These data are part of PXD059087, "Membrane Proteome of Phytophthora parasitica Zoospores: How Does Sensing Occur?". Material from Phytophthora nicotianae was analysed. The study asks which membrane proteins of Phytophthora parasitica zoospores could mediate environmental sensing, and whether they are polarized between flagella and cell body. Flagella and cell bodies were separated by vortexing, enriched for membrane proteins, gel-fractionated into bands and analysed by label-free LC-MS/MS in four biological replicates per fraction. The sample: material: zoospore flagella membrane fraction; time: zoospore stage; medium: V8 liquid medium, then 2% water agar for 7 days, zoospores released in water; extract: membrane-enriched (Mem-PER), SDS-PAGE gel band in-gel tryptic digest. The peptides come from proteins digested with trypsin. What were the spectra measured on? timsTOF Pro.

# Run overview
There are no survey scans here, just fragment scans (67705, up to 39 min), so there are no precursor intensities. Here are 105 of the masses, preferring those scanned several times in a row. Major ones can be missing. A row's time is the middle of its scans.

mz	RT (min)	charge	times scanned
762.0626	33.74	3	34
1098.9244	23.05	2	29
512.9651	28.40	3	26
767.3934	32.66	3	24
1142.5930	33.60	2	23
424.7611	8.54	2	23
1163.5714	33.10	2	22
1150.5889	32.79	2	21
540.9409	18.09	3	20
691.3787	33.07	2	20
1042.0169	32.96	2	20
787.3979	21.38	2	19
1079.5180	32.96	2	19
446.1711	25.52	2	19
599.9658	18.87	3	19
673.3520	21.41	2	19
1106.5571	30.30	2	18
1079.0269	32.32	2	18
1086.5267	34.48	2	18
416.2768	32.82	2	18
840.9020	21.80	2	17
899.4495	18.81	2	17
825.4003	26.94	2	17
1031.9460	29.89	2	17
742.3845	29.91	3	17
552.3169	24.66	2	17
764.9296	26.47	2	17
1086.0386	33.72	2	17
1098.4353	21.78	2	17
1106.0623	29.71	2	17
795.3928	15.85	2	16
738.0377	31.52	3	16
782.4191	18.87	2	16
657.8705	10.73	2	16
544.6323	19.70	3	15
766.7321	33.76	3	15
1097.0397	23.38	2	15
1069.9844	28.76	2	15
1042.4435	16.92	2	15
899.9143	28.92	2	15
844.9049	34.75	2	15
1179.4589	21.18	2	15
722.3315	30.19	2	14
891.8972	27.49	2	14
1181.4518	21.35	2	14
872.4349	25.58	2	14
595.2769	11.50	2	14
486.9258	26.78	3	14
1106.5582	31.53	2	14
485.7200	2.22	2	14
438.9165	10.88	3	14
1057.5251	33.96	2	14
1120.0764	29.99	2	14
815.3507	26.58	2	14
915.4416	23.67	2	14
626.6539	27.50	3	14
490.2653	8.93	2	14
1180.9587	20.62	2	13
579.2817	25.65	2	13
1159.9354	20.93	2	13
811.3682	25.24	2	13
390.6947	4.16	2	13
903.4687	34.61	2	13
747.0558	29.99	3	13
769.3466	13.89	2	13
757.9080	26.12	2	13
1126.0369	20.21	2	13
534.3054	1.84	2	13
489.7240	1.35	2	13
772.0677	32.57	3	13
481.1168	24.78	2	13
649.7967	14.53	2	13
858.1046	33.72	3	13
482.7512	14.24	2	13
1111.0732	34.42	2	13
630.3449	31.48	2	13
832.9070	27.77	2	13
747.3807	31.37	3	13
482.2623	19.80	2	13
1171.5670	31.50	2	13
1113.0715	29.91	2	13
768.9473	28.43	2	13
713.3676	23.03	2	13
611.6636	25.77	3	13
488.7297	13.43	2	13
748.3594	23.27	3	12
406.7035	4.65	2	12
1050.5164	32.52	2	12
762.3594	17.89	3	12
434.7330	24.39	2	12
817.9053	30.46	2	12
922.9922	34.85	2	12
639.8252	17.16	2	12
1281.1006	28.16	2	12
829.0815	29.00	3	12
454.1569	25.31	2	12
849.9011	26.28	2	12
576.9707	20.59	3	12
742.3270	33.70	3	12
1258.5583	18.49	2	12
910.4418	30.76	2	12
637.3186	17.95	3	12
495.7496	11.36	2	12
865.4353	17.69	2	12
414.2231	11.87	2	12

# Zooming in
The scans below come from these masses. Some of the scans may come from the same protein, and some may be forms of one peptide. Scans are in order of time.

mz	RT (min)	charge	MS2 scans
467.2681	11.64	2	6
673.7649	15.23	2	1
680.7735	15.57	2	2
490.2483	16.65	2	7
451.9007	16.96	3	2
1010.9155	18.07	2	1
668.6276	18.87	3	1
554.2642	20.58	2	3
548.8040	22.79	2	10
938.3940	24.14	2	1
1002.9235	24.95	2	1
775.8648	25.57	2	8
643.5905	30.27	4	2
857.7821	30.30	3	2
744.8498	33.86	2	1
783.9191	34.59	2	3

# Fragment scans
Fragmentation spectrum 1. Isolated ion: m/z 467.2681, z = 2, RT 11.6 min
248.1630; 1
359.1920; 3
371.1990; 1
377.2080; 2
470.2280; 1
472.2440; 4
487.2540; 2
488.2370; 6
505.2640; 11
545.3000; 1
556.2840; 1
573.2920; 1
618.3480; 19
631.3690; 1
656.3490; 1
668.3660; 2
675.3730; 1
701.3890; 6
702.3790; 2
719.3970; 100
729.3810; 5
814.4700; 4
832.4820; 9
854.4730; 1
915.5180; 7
Potential peptides:
1. TLTLQETK, confident
Fragment ions:
- y2, 248.1630
- y3-H2O, 359.1920
- y3, 377.2080
- internal TLQE, 472.2440
- y4-H2O, 487.2540
- y4-NH3, 488.2370
- y4, 505.2640
- y5, 618.3480
- b6-H2O, 668.3660
- y6-H2O, 701.3890
- y6, 719.3970
- y7-H2O, 814.4700
- y7, 832.4820

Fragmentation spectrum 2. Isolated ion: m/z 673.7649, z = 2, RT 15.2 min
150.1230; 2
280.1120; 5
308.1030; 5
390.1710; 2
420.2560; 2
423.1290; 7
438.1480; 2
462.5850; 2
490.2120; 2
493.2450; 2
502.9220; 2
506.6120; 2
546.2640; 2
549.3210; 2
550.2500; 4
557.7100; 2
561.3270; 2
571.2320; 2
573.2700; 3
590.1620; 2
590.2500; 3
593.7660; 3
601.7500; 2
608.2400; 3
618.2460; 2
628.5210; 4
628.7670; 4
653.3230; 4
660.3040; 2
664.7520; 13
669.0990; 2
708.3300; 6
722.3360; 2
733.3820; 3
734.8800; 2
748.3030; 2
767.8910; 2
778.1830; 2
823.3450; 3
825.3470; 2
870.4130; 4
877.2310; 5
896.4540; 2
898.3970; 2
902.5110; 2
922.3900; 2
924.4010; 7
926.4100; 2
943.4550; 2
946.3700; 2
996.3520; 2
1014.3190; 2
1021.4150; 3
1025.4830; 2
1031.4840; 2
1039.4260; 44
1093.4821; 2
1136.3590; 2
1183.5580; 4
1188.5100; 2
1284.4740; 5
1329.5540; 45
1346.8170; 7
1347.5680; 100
Potential peptides:
1. C[+57.0215]FDTDYDGPEK, fairly confident
Fragment ions:
- a2, 280.1120
- b2, 308.1030
- b3, 423.1290
- parent-H2O^2+, 664.7520
- y6, 708.3300
- y7, 823.3450
- y8, 924.4010
- y9-H2O, 1021.4150
- y9, 1039.4260

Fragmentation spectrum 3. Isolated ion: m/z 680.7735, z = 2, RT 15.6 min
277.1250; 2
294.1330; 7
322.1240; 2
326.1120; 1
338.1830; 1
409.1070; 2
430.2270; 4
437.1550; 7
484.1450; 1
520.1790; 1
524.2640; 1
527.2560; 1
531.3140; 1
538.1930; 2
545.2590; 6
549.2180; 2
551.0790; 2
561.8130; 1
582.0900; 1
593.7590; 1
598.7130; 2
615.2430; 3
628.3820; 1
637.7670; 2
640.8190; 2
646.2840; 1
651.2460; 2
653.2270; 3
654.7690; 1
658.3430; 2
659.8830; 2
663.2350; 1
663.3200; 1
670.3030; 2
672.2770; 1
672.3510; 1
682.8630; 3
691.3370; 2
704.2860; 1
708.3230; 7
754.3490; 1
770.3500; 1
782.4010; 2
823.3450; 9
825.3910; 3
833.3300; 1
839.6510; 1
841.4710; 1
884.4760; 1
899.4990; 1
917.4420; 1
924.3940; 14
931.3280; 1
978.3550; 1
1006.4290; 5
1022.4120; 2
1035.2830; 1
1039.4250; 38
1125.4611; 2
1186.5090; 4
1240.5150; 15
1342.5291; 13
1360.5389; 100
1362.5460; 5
Compared with scan 2, this peptide measures about 14.02 Da heavier. The peaks in common include that scan's y6, y7, y8 and y9. Shifted by that mass: scan 2's b2 to 322.1240, b3 to 437.1550.
Potential peptides:
1. C[+71.0371]FDTDYDGPEK, fairly confident
Fragment ions:
- b2, 322.1240
- y4, 430.2270
- b3, 437.1550
- b4-H2O, 520.1790
- y5-H2O, 527.2560
- b4, 538.1930
- y5, 545.2590
- y10^2+, 593.7590
- b5, 653.2270
- y6, 708.3230
- y7, 823.3450
- y8, 924.3940
- b7, 931.3280
- y9-NH3, 1022.4120
- y9, 1039.4250
- y10, 1186.5090
- parent, 1360.5389

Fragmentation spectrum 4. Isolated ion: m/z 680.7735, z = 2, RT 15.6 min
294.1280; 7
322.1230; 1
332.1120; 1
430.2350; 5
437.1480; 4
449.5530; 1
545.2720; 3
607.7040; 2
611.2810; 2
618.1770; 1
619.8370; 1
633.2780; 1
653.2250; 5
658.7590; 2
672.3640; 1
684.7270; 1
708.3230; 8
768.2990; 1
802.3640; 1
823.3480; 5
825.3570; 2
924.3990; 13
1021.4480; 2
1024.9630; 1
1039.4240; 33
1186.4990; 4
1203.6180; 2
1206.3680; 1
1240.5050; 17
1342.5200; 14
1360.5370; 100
The same precursor as scan 3 and at about the same time. Shared peaks include that scan's b3, b5, y4, y6, y7, y8, y9 and y10.
Potential peptides:
1. C[+71.0371]FDTDYDGPEK, fairly confident
Fragment ions:
- a2, 294.1280
- b2, 322.1230
- internal DTD, 332.1120
- y4, 430.2350
- b3, 437.1480
- b5, 653.2250
- y6, 708.3230
- y7, 823.3480
- y8, 924.3990
- y9, 1039.4240
- y10, 1186.4990
- parent, 1360.5370

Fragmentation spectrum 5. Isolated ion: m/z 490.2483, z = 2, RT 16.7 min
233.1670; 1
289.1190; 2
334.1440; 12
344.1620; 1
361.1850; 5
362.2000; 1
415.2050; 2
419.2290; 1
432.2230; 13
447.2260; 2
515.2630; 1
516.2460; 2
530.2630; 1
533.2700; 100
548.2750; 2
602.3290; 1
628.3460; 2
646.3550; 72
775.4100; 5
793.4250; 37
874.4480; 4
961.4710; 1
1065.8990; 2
Potential peptides:
1. DAFITAGER, confident
Fragment ions:
- b3, 334.1440
- y3-NH3, 344.1620
- y3, 361.1850
- a4, 419.2290
- y4, 432.2230
- b4, 447.2260
- y5-H2O, 515.2630
- y5-NH3, 516.2460
- b5-H2O, 530.2630
- y5, 533.2700
- b5, 548.2750
- y6-H2O, 628.3460
- y6, 646.3550
- y7-H2O, 775.4100
- y7, 793.4250

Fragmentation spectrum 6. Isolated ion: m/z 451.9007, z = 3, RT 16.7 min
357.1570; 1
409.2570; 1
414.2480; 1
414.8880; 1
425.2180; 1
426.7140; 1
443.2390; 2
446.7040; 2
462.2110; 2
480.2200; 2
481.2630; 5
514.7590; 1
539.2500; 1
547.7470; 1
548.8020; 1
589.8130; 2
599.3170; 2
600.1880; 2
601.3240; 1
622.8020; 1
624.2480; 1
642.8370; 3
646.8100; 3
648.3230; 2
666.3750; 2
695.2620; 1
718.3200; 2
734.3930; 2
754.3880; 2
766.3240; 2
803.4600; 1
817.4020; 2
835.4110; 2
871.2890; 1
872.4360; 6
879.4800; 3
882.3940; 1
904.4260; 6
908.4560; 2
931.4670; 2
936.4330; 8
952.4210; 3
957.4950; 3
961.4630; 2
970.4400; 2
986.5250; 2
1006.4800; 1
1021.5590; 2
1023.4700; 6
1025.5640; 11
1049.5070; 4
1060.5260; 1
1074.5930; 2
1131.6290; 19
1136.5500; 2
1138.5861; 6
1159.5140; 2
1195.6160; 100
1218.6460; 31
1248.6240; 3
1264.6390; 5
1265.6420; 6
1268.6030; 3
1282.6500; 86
Potential peptides:
1. ASGIDREM[+15.9949]FALK, fairly confident
Fragment ions:
- b10^2+, 547.7470
- y6, 754.3880
- b9, 1023.4700
- y9-CH4SO, 1074.5930
- y9, 1138.5861
- y10, 1195.6160
- y11-CH4SO, 1218.6460
- y11-H2O, 1264.6390
- y11-NH3, 1265.6420
- y11, 1282.6500

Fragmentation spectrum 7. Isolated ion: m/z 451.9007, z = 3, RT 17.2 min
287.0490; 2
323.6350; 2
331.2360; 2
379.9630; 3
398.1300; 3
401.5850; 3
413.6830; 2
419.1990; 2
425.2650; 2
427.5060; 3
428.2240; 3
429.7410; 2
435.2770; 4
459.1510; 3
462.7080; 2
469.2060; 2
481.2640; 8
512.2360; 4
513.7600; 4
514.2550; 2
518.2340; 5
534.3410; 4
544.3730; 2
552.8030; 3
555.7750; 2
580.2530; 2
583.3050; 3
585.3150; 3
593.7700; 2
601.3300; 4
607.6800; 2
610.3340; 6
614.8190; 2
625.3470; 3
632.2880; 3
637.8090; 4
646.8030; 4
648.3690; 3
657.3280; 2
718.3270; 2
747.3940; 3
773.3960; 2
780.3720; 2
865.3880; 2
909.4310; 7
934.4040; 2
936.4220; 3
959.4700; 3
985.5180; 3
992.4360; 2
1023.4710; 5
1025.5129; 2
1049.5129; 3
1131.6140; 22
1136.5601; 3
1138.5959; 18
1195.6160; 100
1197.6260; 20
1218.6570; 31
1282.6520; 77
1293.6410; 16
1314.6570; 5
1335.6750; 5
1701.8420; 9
The same precursor as scan 6 and at about the same time. Shared peaks include scan 6's b9, y9, y10 and y11.
Potential peptides:
1. ASGIDREM[+15.9949]FALK, confident
Fragment ions:
- y3, 331.2360
- y11^3+, 428.2240
- b9^2+, 512.2360
- y5, 625.3470
- b9-CH4SO, 959.4700
- b9, 1023.4710
- y8, 1025.5129
- y10-CH4SO, 1131.6140
- y9, 1138.5959
- y10, 1195.6160
- y11-CH4SO, 1218.6570
- y11, 1282.6520

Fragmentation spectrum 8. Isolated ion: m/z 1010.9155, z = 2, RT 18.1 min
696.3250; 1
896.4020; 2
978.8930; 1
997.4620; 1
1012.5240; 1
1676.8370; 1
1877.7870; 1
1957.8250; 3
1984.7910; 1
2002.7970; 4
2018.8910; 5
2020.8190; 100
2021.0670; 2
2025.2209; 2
Potential peptides:
1. SGGSWTDM[+15.9949]DATAEEQYEK, tentative
Fragment ions:
- y5, 696.3250
- y7, 896.4020
- y8, 997.4620
- parent, 2020.8190

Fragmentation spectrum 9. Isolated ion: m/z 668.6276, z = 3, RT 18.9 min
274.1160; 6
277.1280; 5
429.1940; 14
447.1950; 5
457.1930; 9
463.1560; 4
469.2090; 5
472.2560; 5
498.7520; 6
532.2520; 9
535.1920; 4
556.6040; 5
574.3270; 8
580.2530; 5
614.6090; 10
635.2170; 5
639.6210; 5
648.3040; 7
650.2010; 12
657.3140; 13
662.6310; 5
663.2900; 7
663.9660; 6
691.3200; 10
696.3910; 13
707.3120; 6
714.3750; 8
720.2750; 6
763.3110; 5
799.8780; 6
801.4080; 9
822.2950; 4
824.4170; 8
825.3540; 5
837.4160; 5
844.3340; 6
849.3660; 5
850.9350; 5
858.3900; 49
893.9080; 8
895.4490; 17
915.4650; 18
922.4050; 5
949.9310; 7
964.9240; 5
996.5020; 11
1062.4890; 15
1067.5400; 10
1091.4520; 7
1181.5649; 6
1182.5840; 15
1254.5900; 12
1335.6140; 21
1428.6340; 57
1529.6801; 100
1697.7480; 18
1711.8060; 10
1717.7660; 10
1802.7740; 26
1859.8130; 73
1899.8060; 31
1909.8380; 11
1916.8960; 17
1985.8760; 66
Potential peptides:
1. SGGSWTDMDATAEEQYKK, confident
Fragment ions:
- y8^2+, 498.7520
- y17^3+, 639.6210
- y11-H2O^2+, 648.3040
- y11^2+, 657.3140
- parent-H2O^3+, 662.6310
- b8, 822.2950
- y6, 824.4170
- y14-H2O^2+, 849.3660
- y14^2+, 858.3900
- y7, 895.4490
- y17-H2O^2+, 949.9310
- y8, 996.5020
- y9, 1067.5400
- y10, 1182.5840
- y12, 1428.6340
- y13, 1529.6801
- y14-H2O, 1697.7480
- y15, 1802.7740
- y16, 1859.8130
- y17-NH3, 1899.8060

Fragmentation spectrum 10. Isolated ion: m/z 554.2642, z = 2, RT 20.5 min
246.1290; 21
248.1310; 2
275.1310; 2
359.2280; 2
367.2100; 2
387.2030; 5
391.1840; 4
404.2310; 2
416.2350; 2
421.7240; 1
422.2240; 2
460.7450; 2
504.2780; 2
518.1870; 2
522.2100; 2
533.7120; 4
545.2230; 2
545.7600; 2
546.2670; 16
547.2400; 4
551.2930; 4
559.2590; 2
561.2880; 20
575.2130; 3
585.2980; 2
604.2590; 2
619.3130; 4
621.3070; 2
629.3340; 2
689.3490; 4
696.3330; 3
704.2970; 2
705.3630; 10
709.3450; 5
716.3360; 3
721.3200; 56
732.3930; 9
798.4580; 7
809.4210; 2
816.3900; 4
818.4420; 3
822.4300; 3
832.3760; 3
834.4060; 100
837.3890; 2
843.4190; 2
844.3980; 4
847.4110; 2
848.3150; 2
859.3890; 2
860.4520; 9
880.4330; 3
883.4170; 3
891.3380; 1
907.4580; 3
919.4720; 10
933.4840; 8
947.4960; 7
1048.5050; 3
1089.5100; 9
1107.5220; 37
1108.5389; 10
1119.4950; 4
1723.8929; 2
Potential peptides:
1. C[+57.0215]ILC[+57.0215]GIDEK, confident
Fragment ions:
- a2, 246.1290
- b3, 387.2030
- y3, 391.1840
- b4, 547.2400
- y5, 561.2880
- b5, 604.2590
- y6-NH3, 704.2970
- y6, 721.3200
- y7-H2O, 816.3900
- b7, 832.3760
- y7, 834.4060
- y8, 947.4960
- parent, 1107.5220

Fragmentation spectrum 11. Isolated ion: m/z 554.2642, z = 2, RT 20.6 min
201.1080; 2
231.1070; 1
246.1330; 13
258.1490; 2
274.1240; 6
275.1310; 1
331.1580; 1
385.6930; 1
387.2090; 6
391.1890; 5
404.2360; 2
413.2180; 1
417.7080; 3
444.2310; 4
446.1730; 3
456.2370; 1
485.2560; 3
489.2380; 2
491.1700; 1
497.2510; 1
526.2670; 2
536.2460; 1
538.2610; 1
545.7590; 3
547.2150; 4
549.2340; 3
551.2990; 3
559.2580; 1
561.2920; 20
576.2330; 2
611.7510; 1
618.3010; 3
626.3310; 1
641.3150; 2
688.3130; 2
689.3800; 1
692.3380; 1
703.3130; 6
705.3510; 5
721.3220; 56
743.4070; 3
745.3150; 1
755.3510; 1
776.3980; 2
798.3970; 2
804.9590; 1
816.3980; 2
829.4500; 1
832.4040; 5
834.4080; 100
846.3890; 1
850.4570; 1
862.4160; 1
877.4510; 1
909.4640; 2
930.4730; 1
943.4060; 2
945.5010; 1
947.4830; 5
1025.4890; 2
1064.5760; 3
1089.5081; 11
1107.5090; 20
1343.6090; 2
The same precursor as scan 10 and at about the same time. The peaks in common include that scan's b3, y3, y5, y6 and y7.
Potential peptides:
1. C[+57.0215]ILC[+57.0215]GIDEK, confident
Fragment ions:
- y2-H2O, 258.1490
- b2, 274.1240
- b3, 387.2090
- y3, 391.1890
- y7^2+, 417.7080
- internal ILC[+57.0215]G, 444.2310
- internal C[+57.0215]GID, 446.1730
- y5, 561.2920
- y6-H2O, 703.3130
- y6, 721.3220
- y7-H2O, 816.3980
- y7, 834.4080
- y8-NH3, 930.4730
- b8-H2O, 943.4060

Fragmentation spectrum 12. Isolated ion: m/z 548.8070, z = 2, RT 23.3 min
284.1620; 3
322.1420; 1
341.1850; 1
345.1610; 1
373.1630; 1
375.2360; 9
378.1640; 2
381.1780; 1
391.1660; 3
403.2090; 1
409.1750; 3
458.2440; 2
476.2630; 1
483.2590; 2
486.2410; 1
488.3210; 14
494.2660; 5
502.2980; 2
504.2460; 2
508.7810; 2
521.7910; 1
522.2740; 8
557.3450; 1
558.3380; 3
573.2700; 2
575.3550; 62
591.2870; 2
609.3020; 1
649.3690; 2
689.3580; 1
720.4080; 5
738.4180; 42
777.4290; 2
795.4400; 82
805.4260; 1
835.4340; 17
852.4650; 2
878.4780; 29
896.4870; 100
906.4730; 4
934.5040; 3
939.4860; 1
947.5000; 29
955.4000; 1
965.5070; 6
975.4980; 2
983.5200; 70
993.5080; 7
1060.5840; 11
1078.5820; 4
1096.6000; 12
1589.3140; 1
Potential peptides:
1. LSTGYSILSR, confident
Fragment ions:
- b3-H2O, 284.1620
- internal TGY, 322.1420
- b4-H2O, 341.1850
- y3, 375.2360
- internal STGY, 409.1750
- y9-H2O^2+, 483.2590
- y4, 488.3210
- b5-H2O, 504.2460
- y5-H2O, 557.3450
- y5, 575.3550
- y6-H2O, 720.4080
- y6, 738.4180
- y7-H2O, 777.4290
- y7, 795.4400
- y8-H2O, 878.4780
- y8, 896.4870
- y9-H2O, 965.5070
- y9, 983.5200
- parent, 1096.6000
Probable co-eluting peptide: YVDAFGNIAK (2+, m/z 549.29): y5 502.2980, y6 649.3690, y8 835.4340, y9 934.5040

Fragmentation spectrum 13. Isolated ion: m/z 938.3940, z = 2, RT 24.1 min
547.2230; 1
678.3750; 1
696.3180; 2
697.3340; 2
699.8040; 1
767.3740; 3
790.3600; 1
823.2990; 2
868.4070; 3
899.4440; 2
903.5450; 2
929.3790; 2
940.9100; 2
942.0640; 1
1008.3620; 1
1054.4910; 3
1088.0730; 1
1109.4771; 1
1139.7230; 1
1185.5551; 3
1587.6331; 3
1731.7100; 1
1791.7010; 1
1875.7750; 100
Against scan 9, this peptide measures about 128.09 Da lighter. Moved by the same mass: scan 9's y6 to 696.3180 (y5 here), y8 to 868.4070 (y7 here), y16 to 1731.7100 (y15 here).
Potential peptides:
1. SGGSWTDMDATAEEQYK, fairly confident
Fragment ions:
- y5, 696.3180
- y7, 868.4070
- parent-H2O^2+, 929.3790
- b10, 1008.3620
- y13, 1587.6331
- y15, 1731.7100
- parent, 1875.7750

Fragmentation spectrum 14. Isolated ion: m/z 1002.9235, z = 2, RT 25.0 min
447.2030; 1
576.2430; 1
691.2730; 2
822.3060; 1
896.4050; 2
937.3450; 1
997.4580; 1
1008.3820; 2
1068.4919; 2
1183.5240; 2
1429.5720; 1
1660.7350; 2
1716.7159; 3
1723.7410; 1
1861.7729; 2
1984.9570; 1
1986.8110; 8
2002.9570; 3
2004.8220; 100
Potential peptides:
1. SGGSWTDMDATAEEQYEK, fairly confident
Fragment ions:
- b6, 576.2430
- b7, 691.2730
- b8, 822.3060
- y7, 896.4050
- b9, 937.3450
- y8, 997.4580
- b10, 1008.3820
- y9, 1068.4919
- y10, 1183.5240
- y12, 1429.5720
- y14, 1716.7159
- parent, 2004.8220

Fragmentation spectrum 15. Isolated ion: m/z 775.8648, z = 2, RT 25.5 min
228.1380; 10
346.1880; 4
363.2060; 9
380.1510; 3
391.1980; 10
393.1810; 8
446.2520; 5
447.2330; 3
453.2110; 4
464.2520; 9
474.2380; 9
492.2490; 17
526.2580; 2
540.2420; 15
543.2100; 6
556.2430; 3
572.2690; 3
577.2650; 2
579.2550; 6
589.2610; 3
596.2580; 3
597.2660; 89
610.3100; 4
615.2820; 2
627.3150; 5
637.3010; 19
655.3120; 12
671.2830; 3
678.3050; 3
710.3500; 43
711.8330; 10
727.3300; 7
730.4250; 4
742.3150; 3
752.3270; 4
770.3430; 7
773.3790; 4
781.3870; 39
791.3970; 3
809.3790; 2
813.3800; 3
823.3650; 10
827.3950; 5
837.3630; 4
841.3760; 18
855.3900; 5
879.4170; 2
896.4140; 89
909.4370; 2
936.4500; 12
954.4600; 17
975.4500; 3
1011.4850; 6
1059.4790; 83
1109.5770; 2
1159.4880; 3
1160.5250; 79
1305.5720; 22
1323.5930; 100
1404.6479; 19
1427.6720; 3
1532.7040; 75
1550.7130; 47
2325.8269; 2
Potential peptides:
1. GAVYTYDAIGSYDR, confident
Fragment ions:
- b3, 228.1380
- a4, 363.2060
- b4, 391.1980
- y3, 453.2110
- a5, 464.2520
- b5-H2O, 474.2380
- b5, 492.2490
- y4, 540.2420
- internal YTYD, 543.2100
- y5-H2O, 579.2550
- y5, 597.2660
- a6, 627.3150
- b6-H2O, 637.3010
- b6, 655.3120
- y6, 710.3500
- y12^2+, 711.8330
- b7-H2O, 752.3270
- b7, 770.3430
- y7, 781.3870
- a8, 813.3800
- b8-H2O, 823.3650
- b8, 841.3760
- y8, 896.4140
- b9-H2O, 936.4500
- b9, 954.4600
- b10, 1011.4850
- y9, 1059.4790
- y10, 1160.5250
- y11-H2O, 1305.5720
- y11, 1323.5930
- y12-H2O, 1404.6479
- parent, 1550.7130

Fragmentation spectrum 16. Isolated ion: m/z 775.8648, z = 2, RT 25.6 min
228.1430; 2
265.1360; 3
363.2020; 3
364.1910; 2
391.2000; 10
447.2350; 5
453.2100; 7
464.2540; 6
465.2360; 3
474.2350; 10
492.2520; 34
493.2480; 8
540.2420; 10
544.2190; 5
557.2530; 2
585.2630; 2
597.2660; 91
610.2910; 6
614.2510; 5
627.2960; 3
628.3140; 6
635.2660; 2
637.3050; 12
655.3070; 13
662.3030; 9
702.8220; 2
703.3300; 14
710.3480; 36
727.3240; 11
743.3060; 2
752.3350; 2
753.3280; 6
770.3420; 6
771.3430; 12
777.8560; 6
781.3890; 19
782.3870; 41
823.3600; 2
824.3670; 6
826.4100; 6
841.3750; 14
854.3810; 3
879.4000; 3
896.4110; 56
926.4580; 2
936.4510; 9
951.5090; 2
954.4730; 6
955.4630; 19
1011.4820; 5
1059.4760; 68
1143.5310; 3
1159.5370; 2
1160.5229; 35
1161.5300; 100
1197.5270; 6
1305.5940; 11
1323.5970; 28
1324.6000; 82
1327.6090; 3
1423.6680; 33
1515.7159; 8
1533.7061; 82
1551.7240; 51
Same precursor as scan 15 and at about the same time. The peaks in common include that scan's y4, y5, y6, y7, y8, y9, y10 and y11.
Potential peptides:
1. GAVYTYDAIGSYDR, confident
Fragment ions:
- a4, 363.2020
- internal VYT, 364.1910
- b4, 391.2000
- y3, 453.2100
- a5, 464.2540
- b5-H2O, 474.2350
- b5, 492.2520
- y4, 540.2420
- y5, 597.2660
- b6-H2O, 637.3050
- b6, 655.3070
- y11^2+, 662.3030
- y12-H2O^2+, 702.8220
- y12-NH3^2+, 703.3300
- y6, 710.3480
- b7-H2O, 752.3350
- b7, 770.3420
- y7, 781.3890
- b8-H2O, 823.3600
- b8, 841.3750
- y8-NH3, 879.4000
- y8, 896.4110
- b9-H2O, 936.4510
- b9, 954.4730
- b10, 1011.4820
- y9, 1059.4760
- y10, 1160.5229
- y11-H2O, 1305.5940
- y11, 1323.5970

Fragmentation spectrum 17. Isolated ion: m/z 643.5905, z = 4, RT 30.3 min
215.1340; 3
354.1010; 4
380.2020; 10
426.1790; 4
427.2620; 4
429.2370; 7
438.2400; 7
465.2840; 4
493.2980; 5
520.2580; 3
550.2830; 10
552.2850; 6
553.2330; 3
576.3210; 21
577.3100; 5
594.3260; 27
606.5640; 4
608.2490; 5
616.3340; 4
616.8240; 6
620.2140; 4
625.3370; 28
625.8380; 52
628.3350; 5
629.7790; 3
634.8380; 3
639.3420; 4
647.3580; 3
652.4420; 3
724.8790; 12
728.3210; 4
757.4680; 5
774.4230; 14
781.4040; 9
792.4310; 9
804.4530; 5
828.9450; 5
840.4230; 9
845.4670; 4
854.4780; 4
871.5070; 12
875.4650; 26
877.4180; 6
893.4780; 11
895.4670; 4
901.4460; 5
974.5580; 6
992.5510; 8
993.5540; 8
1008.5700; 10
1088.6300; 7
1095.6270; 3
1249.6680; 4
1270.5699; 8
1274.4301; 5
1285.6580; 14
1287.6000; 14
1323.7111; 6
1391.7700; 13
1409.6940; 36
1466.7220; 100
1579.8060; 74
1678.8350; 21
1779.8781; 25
Potential peptides:
1. LHELTPTTVLGC[+57.0215]PGSHNDIIQLR, fairly confident
Fragment ions:
- b8-H2O^2+, 438.2400
- b5-H2O, 576.3210
- b5, 594.3260
- internal PGSHND, 608.2490
- y11-H2O^2+, 616.3340
- y11-NH3^2+, 616.8240
- y11^2+, 625.3370
- parent-NH3^4+, 639.3420
- y6, 757.4680
- b7-H2O, 774.4230
- y14-H2O^2+, 781.4040
- b7, 792.4310
- y7-NH3, 854.4780
- y7, 871.5070
- b8-H2O, 875.4650
- b8, 893.4780
- b9, 992.5510
- b9 13C, 993.5540
- y8, 1008.5700
- y11, 1249.6680
- y12, 1409.6940
- y13, 1466.7220
- y14, 1579.8060

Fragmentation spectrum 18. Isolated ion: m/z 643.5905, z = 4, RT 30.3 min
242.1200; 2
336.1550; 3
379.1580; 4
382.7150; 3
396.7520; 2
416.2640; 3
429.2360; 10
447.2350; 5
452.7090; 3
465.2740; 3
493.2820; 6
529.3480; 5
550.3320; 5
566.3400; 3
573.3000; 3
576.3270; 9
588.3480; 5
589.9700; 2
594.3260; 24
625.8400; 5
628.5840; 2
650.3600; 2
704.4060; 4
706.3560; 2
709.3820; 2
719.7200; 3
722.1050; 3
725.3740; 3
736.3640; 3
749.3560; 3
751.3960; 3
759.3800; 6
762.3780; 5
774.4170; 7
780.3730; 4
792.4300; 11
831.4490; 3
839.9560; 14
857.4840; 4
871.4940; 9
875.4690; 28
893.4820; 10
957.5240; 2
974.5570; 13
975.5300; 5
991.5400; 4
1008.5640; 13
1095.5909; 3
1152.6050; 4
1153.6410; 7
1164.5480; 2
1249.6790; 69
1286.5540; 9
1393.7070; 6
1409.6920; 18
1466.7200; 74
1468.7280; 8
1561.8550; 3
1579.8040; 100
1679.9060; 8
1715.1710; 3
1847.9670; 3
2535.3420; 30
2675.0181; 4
Same precursor as scan 17 and at about the same time. Recurring here: that scan's b7, b8, y7, y8, y11, y12, y13 and y14.
Potential peptides:
1. LHELTPTTVLGC[+57.0215]PGSHNDIIQLR, confident
Fragment ions:
- y3, 416.2640
- b8^2+, 447.2350
- b4, 493.2820
- y4, 529.3480
- b5, 594.3260
- y21^3+, 774.4170
- b7, 792.4300
- y7, 871.4940
- b8-H2O, 875.4690
- b8, 893.4820
- y8-NH3, 991.5400
- y8, 1008.5640
- y9, 1095.5909
- y10, 1152.6050
- y11, 1249.6790
- y12, 1409.6920
- y13, 1466.7200
- y14, 1579.8040

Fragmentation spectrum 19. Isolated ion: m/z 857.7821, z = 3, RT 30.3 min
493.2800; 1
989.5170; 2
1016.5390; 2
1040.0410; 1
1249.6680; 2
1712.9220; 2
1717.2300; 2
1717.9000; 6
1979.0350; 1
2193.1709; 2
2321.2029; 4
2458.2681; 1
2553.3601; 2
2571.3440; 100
Potential peptides:
1. LHELTPTTVLGC[+57.0215]PGSHNDIIQLR, tentative
Fragment ions:
- b4, 493.2800
- y18^2+, 989.5170
- y19^2+, 1040.0410
- y11, 1249.6680
- y21, 2321.2029
- y22, 2458.2681
- parent, 2571.3440

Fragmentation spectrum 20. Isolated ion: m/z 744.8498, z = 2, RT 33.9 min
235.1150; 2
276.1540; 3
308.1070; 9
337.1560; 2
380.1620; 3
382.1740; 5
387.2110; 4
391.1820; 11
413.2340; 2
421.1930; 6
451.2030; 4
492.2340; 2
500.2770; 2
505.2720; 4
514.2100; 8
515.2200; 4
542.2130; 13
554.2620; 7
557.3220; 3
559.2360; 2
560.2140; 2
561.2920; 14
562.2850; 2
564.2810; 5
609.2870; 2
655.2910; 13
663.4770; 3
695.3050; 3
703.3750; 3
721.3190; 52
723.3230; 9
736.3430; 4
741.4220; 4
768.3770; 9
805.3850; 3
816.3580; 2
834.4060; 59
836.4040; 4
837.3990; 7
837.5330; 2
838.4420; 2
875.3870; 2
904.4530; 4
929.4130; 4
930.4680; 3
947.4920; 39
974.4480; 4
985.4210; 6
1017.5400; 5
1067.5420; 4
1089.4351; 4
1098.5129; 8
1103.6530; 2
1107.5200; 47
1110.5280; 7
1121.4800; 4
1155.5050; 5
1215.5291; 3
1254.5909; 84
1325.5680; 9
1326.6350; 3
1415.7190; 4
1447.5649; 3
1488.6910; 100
Relative to scan 10, this peptide measures about 381.17 Da heavier. The peaks in common include scan 10's y3, y5, y6, y7 and y8. Moved by the same mass: scan 10's b3 to 768.3770 (b6 here), b5 to 985.4210 (b8 here).
Potential peptides:
1. YAFC[+57.0215]ILC[+57.0215]GIDEK, confident
Fragment ions:
- y2, 276.1540
- internal FC[+57.0215], 308.1070
- b3, 382.1740
- y3, 391.1820
- internal FC[+57.0215]I, 421.1930
- a4, 514.2100
- b4, 542.2130
- y9^2+, 554.2620
- y5, 561.2920
- b5, 655.2910
- y6, 721.3190
- parent-NH3^2+, 736.3430
- b6, 768.3770
- y7, 834.4060
- y8-NH3, 930.4680
- y8, 947.4920
- b8, 985.4210
- b9, 1098.5129
- y9, 1107.5200
- y10, 1254.5909
- parent, 1488.6910

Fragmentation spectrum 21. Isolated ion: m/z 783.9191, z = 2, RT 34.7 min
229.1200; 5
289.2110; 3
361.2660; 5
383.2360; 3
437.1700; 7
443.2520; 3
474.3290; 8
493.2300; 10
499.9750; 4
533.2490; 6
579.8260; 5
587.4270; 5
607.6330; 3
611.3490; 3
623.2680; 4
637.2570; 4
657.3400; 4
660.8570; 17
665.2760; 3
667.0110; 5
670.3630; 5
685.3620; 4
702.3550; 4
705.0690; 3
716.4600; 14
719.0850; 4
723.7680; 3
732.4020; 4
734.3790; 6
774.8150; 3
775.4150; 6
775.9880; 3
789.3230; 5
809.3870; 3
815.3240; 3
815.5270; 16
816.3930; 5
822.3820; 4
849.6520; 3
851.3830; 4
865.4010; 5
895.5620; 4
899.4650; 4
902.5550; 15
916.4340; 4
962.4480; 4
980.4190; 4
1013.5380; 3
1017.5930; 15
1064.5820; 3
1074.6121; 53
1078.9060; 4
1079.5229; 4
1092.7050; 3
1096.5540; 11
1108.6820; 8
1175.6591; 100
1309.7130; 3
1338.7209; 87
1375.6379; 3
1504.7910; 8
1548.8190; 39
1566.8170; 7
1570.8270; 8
Potential peptides:
1. DIYTGDSVEILTIK, confident
Fragment ions:
- b2, 229.1200
- internal YTGD, 437.1700
- y4, 474.3290
- b4, 493.2300
- y11-NH3^2+, 579.8260
- y12-H2O^2+, 660.8570
- b6, 665.2760
- y6, 716.4600
- parent-NH3^2+, 775.4150
- y7, 815.5270
- b8, 851.3830
- y8, 902.5550
- b9, 980.4190
- y9, 1017.5930
- y10, 1074.6121
- y11, 1175.6591
- y12, 1338.7209

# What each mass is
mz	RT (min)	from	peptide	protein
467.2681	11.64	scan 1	TLTLQETK	Proteasome subunit beta type-1 (W2GPM1)
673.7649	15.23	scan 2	C[+57.0215]FDTDYDGPEK	NIPA protein 2 (W2K613)
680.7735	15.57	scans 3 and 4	C[+71.0371]FDTDYDGPEK	NIPA protein 2 (W2K613)
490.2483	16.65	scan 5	DAFITAGER	Proteasome subunit beta type-1 (W2GPM1)
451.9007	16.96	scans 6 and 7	ASGIDREM[+15.9949]FALK	Proteasome subunit beta type-1 (W2GPM1)
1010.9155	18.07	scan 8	SGGSWTDM[+15.9949]DATAEEQYEK (uncertain)	a variant or close relative of NIPA protein 2 (W2K613), if the peptide is right
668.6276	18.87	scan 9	SGGSWTDMDATAEEQYKK	NIPA protein 2 (W2K613)
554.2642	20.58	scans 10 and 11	C[+57.0215]ILC[+57.0215]GIDEK	Proteasome subunit beta type-1 (W2GPM1)
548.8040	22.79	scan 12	LSTGYSILSR	Proteasome subunit beta type-1 (W2GPM1)
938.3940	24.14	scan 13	SGGSWTDMDATAEEQYK	NIPA protein 2 (W2K613)
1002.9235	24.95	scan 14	SGGSWTDMDATAEEQYEK	a variant or close relative of NIPA protein 2 (W2K613)
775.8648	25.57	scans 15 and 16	GAVYTYDAIGSYDR	Proteasome subunit beta type-1 (W2GPM1)
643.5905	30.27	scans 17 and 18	LHELTPTTVLGC[+57.0215]PGSHNDIIQLR	Proteasome subunit beta type-1 (W2GPM1)
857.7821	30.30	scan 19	LHELTPTTVLGC[+57.0215]PGSHNDIIQLR (uncertain)	Proteasome subunit beta type-1 (W2GPM1), if the peptide is right
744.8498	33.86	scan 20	YAFC[+57.0215]ILC[+57.0215]GIDEK	Proteasome subunit beta type-1 (W2GPM1)
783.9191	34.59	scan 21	DIYTGDSVEILTIK	Proteasome subunit beta type-1 (W2GPM1)

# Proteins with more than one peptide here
- Scans 1, 5, 6, 7, 10, 11, 12, 15, 16, 17, 18, 20 and 21: 9 peptides of Proteasome subunit beta type-1 (AM587_10005246, W2GPM1). These scans cover residues 64-73, 78-100, 140-151, 154-167, 199-206 and 211-245 of its 247 residues. Scan 19 may belong here too.
- Scans 2, 3, 4, 9, 13 and 14: 4 peptides of NIPA protein 2 (AM587_10017196, W2K613) or of its close relatives. Scan 8 may belong here too.